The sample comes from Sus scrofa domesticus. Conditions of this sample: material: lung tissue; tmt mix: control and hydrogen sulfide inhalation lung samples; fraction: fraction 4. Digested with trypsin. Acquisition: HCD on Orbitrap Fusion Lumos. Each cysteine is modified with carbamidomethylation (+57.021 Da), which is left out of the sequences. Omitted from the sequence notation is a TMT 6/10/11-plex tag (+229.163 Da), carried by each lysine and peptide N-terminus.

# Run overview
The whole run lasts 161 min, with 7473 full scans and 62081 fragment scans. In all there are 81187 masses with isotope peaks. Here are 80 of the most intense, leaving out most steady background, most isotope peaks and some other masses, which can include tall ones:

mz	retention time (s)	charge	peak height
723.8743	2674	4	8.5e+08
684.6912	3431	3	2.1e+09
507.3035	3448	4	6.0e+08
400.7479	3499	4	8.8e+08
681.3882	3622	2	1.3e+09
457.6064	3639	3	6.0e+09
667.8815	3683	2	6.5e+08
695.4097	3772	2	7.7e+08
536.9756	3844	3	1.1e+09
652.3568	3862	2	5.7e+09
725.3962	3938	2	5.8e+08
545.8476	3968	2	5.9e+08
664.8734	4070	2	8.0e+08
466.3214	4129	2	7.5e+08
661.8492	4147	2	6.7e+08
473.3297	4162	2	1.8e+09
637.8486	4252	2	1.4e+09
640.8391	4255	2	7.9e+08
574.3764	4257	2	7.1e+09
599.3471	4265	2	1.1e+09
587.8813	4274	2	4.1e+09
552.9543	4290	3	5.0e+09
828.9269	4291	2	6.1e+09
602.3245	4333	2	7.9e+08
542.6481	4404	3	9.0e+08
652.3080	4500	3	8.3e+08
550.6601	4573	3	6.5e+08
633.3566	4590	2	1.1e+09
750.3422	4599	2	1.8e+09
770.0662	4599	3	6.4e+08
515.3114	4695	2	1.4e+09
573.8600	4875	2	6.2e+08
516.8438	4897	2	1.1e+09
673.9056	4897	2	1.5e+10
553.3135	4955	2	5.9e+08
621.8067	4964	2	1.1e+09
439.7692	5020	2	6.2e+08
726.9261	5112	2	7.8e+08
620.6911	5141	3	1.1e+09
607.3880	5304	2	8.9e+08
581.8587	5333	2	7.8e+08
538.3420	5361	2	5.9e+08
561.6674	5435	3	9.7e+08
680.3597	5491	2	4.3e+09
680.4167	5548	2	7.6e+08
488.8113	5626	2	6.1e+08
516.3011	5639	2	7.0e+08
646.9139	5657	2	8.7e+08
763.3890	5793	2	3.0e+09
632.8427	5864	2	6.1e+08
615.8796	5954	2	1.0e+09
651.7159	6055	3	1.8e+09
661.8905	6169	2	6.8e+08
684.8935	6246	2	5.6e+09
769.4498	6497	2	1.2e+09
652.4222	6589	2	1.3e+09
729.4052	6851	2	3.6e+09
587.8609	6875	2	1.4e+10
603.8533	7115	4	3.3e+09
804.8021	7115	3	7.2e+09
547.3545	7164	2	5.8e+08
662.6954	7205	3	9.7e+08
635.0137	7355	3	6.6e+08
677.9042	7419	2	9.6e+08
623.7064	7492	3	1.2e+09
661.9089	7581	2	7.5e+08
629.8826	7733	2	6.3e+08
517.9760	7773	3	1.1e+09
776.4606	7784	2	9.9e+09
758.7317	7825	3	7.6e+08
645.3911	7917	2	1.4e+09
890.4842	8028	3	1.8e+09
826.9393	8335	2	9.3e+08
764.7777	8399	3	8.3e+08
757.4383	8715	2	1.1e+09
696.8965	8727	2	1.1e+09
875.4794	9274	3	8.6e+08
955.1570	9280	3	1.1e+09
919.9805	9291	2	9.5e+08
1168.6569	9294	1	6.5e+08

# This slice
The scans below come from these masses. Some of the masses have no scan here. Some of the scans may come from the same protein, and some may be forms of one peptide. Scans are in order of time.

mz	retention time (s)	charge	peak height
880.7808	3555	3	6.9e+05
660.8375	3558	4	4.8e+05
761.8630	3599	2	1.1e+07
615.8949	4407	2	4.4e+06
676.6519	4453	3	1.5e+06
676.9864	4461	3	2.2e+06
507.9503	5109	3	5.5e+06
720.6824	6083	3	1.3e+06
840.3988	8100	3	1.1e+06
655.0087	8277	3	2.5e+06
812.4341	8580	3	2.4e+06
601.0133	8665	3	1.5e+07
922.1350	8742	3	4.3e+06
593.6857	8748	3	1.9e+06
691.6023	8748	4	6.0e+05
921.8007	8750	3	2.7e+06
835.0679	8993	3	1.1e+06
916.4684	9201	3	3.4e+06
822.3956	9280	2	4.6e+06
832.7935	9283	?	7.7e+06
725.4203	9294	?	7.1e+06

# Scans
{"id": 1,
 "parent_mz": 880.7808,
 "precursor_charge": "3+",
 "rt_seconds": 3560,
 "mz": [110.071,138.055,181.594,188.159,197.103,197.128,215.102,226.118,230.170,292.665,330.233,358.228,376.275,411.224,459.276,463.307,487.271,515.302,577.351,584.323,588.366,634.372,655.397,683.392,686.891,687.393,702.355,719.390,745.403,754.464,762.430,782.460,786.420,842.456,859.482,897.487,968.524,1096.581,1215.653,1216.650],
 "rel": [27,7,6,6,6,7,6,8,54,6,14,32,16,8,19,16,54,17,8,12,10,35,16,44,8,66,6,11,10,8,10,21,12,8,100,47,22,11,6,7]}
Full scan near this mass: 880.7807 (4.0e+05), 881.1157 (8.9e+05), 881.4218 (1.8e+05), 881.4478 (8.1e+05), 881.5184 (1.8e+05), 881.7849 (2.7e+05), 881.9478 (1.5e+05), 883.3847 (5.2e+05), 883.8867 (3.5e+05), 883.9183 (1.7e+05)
Peptide call: QEPVVDAQSGETSSHPQGNSK (confidence 0.99)
Interpreted peaks: 110.07: imm H; 197.13: int. PV; 215.10: int. VD; 226.12: int. PQ; 230.17: whole tag; 330.23: a1; 358.23: b1; 376.28: y1; 411.22: int. PVVD; 459.28: a2; 463.31: y2; 487.27: b2; 577.35: y3; 584.32: b3; 634.37: y4; 655.40: a4; 683.39: b4; 745.40: y5-NH3; 754.46: a5; 762.43: y5; 782.46: b5; 842.46: y6-NH3; 859.48: y6; 897.49: b6; 968.52: b7; 1096.58: b8

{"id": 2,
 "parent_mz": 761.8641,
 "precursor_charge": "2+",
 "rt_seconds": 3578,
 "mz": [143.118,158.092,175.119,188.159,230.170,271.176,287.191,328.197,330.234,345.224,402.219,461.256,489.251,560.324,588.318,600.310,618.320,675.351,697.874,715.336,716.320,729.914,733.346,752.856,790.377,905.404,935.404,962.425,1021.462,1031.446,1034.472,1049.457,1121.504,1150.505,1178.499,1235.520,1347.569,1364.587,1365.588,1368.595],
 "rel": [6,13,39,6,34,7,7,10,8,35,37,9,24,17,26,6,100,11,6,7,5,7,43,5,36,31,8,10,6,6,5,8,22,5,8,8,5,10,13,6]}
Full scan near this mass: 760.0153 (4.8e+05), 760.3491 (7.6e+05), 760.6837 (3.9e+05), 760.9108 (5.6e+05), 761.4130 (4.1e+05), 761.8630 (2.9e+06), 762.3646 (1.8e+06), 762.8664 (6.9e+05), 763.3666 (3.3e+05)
Peptide call: GDSVSDN[Deamidated]GSEGLR (confidence 0.99)
Interpreted peaks: 158.09: y1-NH3; 175.12: y1; 230.17: whole tag; 271.18: y2-NH3; 287.19: b1; 328.20: y3-NH3; 345.22: y3; 402.22: b2; 461.26: a3; 489.25: b3; 560.32: a4; 588.32: b4; 600.31: y6-H2O; 618.32: y6; 675.35: b5; 715.34: y7-H2O; 716.32: y7-NH3; 733.35: y7; 752.86: precursor-H2O^2; 790.38: b6; 905.40: b7; 935.40: y9; 962.43: b8; 1021.46: a9; 1031.45: b9-H2O; 1034.47: y10; 1049.46: b9; 1121.50: y11; 1150.51: a10; 1178.50: b10; 1235.52: b11

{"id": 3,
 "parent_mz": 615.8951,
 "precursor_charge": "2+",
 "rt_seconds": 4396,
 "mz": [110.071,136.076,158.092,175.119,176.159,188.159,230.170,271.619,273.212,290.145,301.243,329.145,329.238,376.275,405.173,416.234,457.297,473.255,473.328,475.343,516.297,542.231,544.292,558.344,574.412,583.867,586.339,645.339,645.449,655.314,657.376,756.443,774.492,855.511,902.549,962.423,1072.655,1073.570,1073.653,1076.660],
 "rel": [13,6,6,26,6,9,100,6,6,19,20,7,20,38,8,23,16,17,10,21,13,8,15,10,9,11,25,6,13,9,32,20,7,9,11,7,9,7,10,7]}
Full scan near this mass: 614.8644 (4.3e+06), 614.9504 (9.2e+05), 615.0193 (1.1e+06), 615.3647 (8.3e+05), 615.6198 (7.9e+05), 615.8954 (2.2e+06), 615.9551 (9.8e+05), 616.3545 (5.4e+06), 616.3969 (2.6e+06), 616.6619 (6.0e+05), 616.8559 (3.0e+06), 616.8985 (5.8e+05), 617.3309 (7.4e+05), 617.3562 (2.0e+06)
Peptide call: VQEAVVK (confidence 0.99)
Interpreted peaks: 230.17: whole tag; 301.24: a1; 329.15: int. QEA; 329.24: b1; 376.28: y1; 457.30: b2; 475.34: y2; 558.34: a3; 574.41: y3; 586.34: b3; 645.45: y4; 657.38: b4; 756.44: b5; 774.49: y5; 855.51: b6; 902.55: y6
Probable second peptide in the scan: ADGATSDDLDLHDDR (3+), giving 175.12: y1; 290.15: y2; 405.17: y3; 416.23: b2; 473.26: b3; 542.23: y4; 544.29: b4; 645.34: b5; 655.31: y5; 962.42: b8

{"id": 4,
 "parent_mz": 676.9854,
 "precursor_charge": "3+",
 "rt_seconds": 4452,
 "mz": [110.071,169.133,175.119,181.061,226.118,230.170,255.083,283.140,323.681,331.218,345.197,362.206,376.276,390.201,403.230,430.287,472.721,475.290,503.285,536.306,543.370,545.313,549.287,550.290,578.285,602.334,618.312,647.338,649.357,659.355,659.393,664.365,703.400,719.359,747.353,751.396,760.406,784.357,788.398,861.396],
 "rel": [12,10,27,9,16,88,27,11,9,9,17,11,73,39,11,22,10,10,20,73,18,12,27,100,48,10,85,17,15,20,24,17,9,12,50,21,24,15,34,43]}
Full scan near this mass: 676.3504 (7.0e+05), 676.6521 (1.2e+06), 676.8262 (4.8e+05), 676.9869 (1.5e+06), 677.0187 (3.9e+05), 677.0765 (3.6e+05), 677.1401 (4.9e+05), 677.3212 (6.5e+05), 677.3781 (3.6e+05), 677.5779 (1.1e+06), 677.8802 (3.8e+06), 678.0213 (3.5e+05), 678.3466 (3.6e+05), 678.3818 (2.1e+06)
Peptide call: CLDENTEDASQCK at M+1 (confidence 0.99)
Interpreted peaks: 230.17: whole tag; 362.21: a1; 376.28: y1; 390.20: b1; 475.29: a2; 503.29: b2; 536.31: y2; 618.31: b3; 647.34: y3-NH3; 664.37: y3; 719.36: a4; 747.35: b4; 751.40: y4; 861.40: b5

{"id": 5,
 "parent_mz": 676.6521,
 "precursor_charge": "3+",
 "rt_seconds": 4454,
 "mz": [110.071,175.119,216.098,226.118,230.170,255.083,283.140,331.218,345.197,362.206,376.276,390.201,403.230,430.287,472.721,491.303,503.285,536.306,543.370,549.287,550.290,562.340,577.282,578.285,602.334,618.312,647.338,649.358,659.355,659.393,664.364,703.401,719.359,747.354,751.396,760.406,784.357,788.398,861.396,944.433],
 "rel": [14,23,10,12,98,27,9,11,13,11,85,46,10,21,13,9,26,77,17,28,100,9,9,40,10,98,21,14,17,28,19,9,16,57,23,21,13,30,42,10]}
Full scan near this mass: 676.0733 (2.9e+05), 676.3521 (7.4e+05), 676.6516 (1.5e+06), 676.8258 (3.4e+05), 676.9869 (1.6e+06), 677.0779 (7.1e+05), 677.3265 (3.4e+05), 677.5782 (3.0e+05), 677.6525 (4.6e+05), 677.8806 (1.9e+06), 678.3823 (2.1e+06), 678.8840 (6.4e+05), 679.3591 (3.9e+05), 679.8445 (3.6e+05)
Peptide call: CLDENTEDASQCK (confidence 0.99)
Interpreted peaks: 216.10: int. NT; 230.17: whole tag; 362.21: a1; 376.28: y1; 390.20: b1; 503.29: b2; 536.31: y2; 618.31: b3; 647.34: y3-NH3; 664.36: y3; 719.36: a4; 747.35: b4; 751.40: y4; 861.40: b5; 944.43: b6-H2O
Probable second peptide in the scan: DLSGGEPQGAPTPVM[Oxidation]THHEDLDR (4+), giving 175.12: y1; 403.23: y3; 602.33: b4; 659.36: b5; 784.36: y6; 788.40: b6

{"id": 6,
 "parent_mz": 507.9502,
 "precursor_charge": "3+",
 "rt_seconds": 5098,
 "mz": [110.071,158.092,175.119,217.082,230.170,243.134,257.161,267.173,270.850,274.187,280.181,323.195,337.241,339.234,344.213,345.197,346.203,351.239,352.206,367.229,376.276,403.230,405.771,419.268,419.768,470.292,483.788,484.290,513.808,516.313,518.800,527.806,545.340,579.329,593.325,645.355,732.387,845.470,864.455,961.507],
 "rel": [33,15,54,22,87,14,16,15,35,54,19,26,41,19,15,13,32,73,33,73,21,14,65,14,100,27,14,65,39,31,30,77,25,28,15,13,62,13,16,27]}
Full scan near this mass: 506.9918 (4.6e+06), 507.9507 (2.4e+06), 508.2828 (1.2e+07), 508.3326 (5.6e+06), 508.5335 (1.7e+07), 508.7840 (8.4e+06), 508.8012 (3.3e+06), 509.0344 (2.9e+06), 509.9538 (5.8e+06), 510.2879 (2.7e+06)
Peptide call: HPPPGFDSVIAR (confidence 0.90)
Interpreted peaks: 110.07: imm H; 158.09: y1-NH3; 175.12: y1; 230.17: whole tag; 339.23: a1; 367.23: b1; 545.34: y5; 864.46: y8; 961.51: y9
Probable second peptide in the scan: NKHESMISELEVR (4+), giving 274.19: y2; 403.23: y3; 516.31: y4; 645.36: y5; 732.39: y6; 845.47: y7

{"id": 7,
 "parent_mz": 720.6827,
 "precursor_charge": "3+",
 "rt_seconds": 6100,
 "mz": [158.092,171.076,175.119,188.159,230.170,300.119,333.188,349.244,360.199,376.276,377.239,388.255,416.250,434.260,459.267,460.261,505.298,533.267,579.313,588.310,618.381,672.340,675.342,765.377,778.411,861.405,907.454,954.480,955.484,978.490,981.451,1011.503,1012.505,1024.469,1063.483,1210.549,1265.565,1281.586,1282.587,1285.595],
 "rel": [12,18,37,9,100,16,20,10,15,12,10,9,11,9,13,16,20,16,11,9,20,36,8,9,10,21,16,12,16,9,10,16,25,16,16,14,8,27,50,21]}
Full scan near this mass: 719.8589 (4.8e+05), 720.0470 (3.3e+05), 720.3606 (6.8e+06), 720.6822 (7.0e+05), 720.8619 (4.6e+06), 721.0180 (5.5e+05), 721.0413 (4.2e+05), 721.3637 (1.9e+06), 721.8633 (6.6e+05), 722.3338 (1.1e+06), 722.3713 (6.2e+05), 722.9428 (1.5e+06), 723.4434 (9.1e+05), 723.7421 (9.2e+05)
Peptide call: TEPDPSQDTELELDGQR at M+1 (confidence 0.85); alternatively other (confidence 0.15)
Interpreted peaks: 158.09: y1-NH3; 175.12: y1; 230.17: whole tag; 360.20: y3; 460.26: b2; 588.31: y5; 672.34: b4; 1285.60: y11-H2O

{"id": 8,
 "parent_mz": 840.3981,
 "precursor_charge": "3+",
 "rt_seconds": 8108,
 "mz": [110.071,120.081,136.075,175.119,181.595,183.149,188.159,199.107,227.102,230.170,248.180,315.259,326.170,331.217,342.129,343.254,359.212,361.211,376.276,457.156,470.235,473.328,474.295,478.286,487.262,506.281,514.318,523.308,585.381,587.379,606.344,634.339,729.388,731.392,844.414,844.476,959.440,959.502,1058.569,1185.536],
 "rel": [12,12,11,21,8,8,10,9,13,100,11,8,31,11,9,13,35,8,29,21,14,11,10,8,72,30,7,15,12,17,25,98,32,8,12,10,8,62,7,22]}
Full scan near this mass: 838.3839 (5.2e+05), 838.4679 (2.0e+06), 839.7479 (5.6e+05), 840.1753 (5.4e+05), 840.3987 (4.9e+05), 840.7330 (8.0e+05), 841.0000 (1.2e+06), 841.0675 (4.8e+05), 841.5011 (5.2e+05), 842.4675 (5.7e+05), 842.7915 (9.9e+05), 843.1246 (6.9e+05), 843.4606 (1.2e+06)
Peptide call: EFQPLDVM[Oxidation]EPEDDLEPSAGR (confidence 0.99)
Interpreted peaks: 120.08: imm F; 175.12: y1; 199.11: int. EP-CO; 227.10: int. EP; 230.17: whole tag; 326.17: int. PLD; 331.22: a1; 342.13: int. PED; 359.21: b1; 457.16: int. PEDD; 470.24: y5-NH3; 478.29: a2; 487.26: y5; 506.28: b2; 606.34: a3; 634.34: b3; 729.39: y7; 731.39: b4; 844.41: y8; 844.48: b5; 959.44: y9; 959.50: b6; 1058.57: b7; 1185.54: y11

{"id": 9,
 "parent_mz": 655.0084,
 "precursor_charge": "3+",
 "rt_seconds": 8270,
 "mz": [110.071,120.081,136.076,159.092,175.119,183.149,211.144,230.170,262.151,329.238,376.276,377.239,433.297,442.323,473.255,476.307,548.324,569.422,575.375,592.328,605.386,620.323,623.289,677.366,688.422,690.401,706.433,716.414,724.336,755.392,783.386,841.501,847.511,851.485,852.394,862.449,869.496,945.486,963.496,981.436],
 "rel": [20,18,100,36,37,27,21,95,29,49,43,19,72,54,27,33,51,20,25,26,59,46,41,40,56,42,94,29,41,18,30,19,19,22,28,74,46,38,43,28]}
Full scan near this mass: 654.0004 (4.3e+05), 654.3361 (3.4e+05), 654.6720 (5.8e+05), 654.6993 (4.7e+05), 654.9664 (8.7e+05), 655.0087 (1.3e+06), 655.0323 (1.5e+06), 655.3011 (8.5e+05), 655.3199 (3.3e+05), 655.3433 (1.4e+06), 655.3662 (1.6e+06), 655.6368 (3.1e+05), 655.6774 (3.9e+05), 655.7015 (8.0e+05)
Peptide call: VIYTYLEQTGNNYR (confidence 0.99)
Interpreted peaks: 136.08: imm Y; 175.12: y1; 230.17: whole tag; 329.24: b1; 442.32: b2; 605.39: b3; 623.29: y5; 688.42: b4-H2O; 706.43: b4; 724.34: y6; 841.50: a5; 851.49: b5-H2O; 852.39: y7; 869.50: b5; 981.44: y8

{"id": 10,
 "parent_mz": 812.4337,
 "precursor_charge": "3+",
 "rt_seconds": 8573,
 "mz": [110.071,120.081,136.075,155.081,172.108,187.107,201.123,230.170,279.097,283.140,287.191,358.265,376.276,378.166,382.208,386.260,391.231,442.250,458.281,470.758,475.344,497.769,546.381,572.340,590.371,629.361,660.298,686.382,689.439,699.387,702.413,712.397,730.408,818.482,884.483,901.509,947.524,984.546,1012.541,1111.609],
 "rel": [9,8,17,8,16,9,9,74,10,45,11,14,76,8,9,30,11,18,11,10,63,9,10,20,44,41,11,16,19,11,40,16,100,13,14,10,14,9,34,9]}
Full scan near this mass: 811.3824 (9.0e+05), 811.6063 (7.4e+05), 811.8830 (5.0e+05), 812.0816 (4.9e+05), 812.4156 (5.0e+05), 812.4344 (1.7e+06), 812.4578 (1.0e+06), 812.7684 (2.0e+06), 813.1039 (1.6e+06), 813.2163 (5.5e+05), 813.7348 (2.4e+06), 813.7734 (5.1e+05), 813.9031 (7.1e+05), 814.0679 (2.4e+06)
Peptide call: GVWGTPGQVYDVEEVDVK (confidence 0.99)
Interpreted peaks: 136.08: imm Y; 155.08: int. PG; 230.17: whole tag; 279.10: int. YD; 283.14: int. PGQ; 287.19: b1; 358.27: a2; 376.28: y1; 378.17: int. VYD; 382.21: int. PGQV; 386.26: b2; 475.34: y2; 572.34: b3; 590.37: y3; 629.36: b4; 660.30: int. PGQVYD; 689.44: y4; 702.41: a5; 712.40: b5-H2O; 730.41: b5; 818.48: y5; 884.48: b7; 947.52: y6; 984.55: a8; 1012.54: b8; 1111.61: b9

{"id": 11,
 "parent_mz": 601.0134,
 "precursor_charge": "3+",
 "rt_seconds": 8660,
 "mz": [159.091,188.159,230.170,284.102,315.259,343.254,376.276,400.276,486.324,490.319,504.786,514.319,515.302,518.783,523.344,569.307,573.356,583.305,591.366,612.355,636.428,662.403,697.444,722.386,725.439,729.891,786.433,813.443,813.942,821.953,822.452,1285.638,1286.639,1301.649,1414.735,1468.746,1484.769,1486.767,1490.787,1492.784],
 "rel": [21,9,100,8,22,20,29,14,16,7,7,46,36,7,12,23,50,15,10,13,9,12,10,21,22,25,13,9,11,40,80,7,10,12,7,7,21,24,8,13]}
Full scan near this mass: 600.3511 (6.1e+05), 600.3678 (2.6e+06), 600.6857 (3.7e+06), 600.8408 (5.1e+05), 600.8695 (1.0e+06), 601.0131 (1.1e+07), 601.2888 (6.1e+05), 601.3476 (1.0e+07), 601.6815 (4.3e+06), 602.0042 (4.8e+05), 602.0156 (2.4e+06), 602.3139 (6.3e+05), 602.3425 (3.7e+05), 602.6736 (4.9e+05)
Peptide call: GLELERSELFK plus a sodium ion in place of a proton (+21.982 Da), site not determined (confidence 0.35); alternatively LGELERSELFK with a sodium ion in place of a proton (+21.982 Da); the site is not settled (confidence 0.05); alternatively other (confidence 0.60)
The order of two neighbouring residues is in doubt.
Interpreted peaks (first sequence): 230.17: whole tag; 376.28: y1; 400.28: b2; 518.78: b7^2; 523.34: y2; 583.31: b8^2; 636.43: y3

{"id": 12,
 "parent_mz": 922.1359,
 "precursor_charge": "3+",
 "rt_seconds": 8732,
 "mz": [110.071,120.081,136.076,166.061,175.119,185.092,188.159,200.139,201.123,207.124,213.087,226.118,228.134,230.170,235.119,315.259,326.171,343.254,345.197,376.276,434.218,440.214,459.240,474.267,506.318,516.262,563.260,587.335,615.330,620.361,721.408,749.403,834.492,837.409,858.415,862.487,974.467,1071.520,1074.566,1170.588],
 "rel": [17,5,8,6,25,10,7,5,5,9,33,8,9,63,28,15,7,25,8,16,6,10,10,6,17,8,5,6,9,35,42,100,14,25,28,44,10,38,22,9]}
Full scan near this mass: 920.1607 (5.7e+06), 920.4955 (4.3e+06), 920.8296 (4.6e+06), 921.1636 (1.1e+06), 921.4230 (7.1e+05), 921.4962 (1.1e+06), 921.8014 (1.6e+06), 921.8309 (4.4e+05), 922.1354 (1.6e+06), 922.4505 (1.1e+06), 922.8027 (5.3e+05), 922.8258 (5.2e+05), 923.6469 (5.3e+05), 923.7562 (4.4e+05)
Peptide call: IYNEIPDINLDVPHSYSM[Oxidation]LER at M+1 (confidence 0.75); alternatively IYNEIPDINLDVP[Oxidation]HSYSMLER at M+1 (confidence 0.15)
Positional isomers that this scan does not fully resolve.
Interpreted peaks (first sequence): 110.07: imm H; 136.08: imm Y; 175.12: y1; 185.09: int. PD-CO; 200.14: int. IN-CO; 207.12: int. PH-CO; 213.09: int. PD; 228.13: int. IN; 230.17: whole tag; 235.12: int. PH; 315.26: a1; 326.17: int. IPD; 343.25: b1; 440.21: int. PDIN; 506.32: b2; 620.36: b3; 721.41: a4; 749.40: b4; 834.49: a5; 837.41: y7-CH4SO; 862.49: b5; 974.47: y8-CH4SO; 1071.52: y9-CH4SO; 1074.57: b7; 1170.59: y10-CH4SO

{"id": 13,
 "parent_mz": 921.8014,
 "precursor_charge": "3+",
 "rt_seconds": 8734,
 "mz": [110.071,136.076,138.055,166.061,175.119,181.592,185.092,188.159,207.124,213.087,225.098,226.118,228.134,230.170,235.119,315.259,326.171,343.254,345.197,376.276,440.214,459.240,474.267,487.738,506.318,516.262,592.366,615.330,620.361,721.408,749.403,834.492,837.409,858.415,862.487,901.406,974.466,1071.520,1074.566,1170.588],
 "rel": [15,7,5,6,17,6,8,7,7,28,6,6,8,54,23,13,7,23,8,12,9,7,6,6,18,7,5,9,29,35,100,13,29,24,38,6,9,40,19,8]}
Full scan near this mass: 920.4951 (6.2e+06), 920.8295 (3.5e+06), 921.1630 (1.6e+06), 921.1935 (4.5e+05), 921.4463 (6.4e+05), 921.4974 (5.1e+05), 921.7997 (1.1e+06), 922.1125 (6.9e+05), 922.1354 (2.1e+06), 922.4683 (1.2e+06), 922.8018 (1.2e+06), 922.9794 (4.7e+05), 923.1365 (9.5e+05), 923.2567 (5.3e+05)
Peptide call: IYNEIPDINLDVPHSYSM[Oxidation]LER (confidence 0.90)
Interpreted peaks: 110.07: imm H; 136.08: imm Y; 175.12: y1; 185.09: int. PD-CO; 207.12: int. PH-CO; 213.09: int. PD; 225.10: int. HS; 228.13: int. IN; 230.17: whole tag; 235.12: int. PH; 315.26: a1; 326.17: int. IPD; 343.25: b1; 440.21: int. PDIN; 506.32: b2; 592.37: a3; 620.36: b3; 721.41: a4; 749.40: b4; 834.49: a5; 837.41: y7-CH4SO; 862.49: b5; 901.41: y7; 974.47: y8-CH4SO; 1071.52: y9-CH4SO; 1074.57: b7; 1170.59: y10-CH4SO

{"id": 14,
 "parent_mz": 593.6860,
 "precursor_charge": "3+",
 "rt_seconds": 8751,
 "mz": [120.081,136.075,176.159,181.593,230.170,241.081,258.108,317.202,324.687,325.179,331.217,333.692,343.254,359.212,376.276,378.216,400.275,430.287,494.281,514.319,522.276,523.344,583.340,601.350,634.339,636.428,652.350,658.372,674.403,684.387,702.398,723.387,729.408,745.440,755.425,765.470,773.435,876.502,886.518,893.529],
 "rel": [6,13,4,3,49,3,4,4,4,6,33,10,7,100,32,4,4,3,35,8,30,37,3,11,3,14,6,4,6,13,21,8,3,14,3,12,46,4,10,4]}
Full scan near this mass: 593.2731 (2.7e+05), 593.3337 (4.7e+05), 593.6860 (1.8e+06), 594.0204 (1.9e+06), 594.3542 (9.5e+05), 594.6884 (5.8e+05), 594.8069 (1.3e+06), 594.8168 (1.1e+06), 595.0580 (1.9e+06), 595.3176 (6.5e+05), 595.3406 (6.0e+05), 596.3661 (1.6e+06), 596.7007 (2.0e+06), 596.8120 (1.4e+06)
Peptide call: GLELERSELFK (confidence 0.98)
Interpreted peaks: 120.08: imm F; 230.17: whole tag; 376.28: y1; 400.28: b2; 523.34: y2; 636.43: y3; 765.47: y4

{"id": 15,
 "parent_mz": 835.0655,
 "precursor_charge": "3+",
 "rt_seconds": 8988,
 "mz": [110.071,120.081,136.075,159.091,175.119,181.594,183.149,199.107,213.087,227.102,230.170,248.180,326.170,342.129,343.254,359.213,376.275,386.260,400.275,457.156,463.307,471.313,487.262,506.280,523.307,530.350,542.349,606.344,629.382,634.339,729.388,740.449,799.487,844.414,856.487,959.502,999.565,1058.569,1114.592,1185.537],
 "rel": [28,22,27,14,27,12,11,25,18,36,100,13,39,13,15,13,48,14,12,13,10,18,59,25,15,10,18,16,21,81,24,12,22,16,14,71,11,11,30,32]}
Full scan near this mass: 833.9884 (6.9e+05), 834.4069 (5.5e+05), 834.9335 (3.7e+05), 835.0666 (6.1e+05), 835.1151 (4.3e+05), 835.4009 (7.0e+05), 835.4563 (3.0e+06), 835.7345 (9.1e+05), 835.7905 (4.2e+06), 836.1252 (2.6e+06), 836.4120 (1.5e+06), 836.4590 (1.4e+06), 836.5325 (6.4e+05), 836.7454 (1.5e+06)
Against scan 8, the neutral mass is about 16.00 Da lighter. Shared peaks include that scan's b3, b6, b7, y1, y5, y7, y8 and y11.
Peptide call: EFQPLDVMEPEDDLEPSAGR (confidence 0.99)
Interpreted peaks: 120.08: imm F; 175.12: y1; 230.17: whole tag; 326.17: int. PLD; 342.13: int. PED; 359.21: b1; 457.16: int. PEDD; 487.26: y5; 506.28: b2; 606.34: a3; 634.34: b3; 729.39: y7; 844.41: y8; 959.50: b6; 1058.57: b7; 1185.54: y11

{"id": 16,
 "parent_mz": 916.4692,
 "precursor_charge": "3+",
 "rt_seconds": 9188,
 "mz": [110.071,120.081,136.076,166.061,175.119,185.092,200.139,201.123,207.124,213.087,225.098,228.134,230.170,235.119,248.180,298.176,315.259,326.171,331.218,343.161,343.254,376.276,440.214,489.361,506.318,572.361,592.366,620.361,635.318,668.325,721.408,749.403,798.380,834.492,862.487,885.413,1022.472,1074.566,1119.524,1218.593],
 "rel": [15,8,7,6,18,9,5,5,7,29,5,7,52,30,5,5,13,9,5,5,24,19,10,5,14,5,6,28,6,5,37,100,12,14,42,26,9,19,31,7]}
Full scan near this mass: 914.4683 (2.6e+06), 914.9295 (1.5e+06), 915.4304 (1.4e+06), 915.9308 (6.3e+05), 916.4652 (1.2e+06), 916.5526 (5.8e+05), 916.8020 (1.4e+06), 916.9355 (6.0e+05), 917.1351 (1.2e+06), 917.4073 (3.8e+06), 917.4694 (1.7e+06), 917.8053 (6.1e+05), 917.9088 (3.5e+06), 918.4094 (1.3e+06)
Compared with scan 13, the neutral mass is about 16.00 Da lighter. Recurring here: that scan's b1, b2, b3, b4, b5, b7 and y1. Moved by the same mass: that scan's y7 to 885.41.
Peptide call: IYNEIPDINLDVPHSYSMLER (confidence 0.99)
Interpreted peaks: 110.07: imm H; 136.08: imm Y; 175.12: y1; 185.09: int. PD-CO; 200.14: int. IN-CO; 207.12: int. PH-CO; 213.09: int. PD; 225.10: int. HS; 228.13: int. IN; 230.17: whole tag; 235.12: int. PH; 315.26: a1; 326.17: int. IPD; 343.16: int. DIN; 343.25: b1; 440.21: int. PDIN; 506.32: b2; 592.37: a3; 620.36: b3; 635.32: y5; 668.33: int. PDINLD; 721.41: a4; 749.40: b4; 798.38: y6; 834.49: a5; 862.49: b5; 885.41: y7; 1022.47: y8; 1074.57: b7; 1119.52: y9; 1218.59: y10

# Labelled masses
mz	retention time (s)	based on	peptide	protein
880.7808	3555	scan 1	QEPVVDAQSGETSSHPQGNSK	WDFY4
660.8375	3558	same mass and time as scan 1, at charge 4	QEPVVDAQSGETSSHPQGNSK	WDFY4
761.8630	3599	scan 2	GDSVSDN[Deamidated]GSEGLR	PDCD4
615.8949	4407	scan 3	VQEAVVK	Poly [ADP-ribose] polymerase (A0A8D1M8K1)
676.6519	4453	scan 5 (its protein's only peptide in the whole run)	CLDENTEDASQCK	Cytochrome c oxidase assembly factor 6 homolog isoform X1 (A0A480IWY5) (rests on one peptide)
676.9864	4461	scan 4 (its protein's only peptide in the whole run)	CLDENTEDASQCK at M+1	Cytochrome c oxidase assembly factor 6 homolog isoform X1 (A0A480IWY5) (rests on one peptide)
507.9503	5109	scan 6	HPPPGFDSVIAR	Poly [ADP-ribose] polymerase (A0A8D1M8K1)
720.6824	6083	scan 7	TEPDPSQDTELELDGQR at M+1	Poly [ADP-ribose] polymerase (A0A8D1M8K1)
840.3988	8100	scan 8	EFQPLDVM[Oxidation]EPEDDLEPSAGR	WDFY4
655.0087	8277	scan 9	VIYTYLEQTGNNYR	Poly [ADP-ribose] polymerase (A0A8D1M8K1)
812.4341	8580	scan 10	GVWGTPGQVYDVEEVDVK	PDCD4
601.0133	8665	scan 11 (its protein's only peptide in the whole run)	GLELERSELFK, carrying a sodium ion in place of a proton (+21.982 Da) at an undetermined site (only a guess)	ASH1L, if the peptide is right (rests on one peptide)
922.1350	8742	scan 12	IYNEIPDINLDVPHSYSM[Oxidation]LER at M+1 (site uncertain)	PDCD4
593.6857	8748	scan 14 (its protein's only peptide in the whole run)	GLELERSELFK	ASH1L (rests on one peptide)
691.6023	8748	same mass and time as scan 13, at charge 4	IYNEIPDINLDVPHSYSM[Oxidation]LER	PDCD4
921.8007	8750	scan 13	IYNEIPDINLDVPHSYSM[Oxidation]LER	PDCD4
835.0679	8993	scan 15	EFQPLDVMEPEDDLEPSAGR	WDFY4
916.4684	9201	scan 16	IYNEIPDINLDVPHSYSMLER	PDCD4
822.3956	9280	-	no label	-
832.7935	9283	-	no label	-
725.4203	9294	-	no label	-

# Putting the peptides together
- Scans 1, 8 and 15: 2 peptides of WDFY family member 4 (WDFY4, A0A0B8RZY5). These scans cover residues 792-812 and 1129-1148 of its 3185 residues.
- Scans 2, 10, 12, 13 and 16: 3 peptides of Programmed cell death protein 4 (PDCD4, A0A8D1AM09). These scans cover residues 76-88, 124-141 and 410-430 of its 471 residues.
- Scans 3, 6, 7 and 9: 4 peptides of Poly [ADP-ribose] polymerase (A0A8D1M8K1). These scans cover residues 246-252, 423-436, 546-557 and 560-576 of its 618 residues.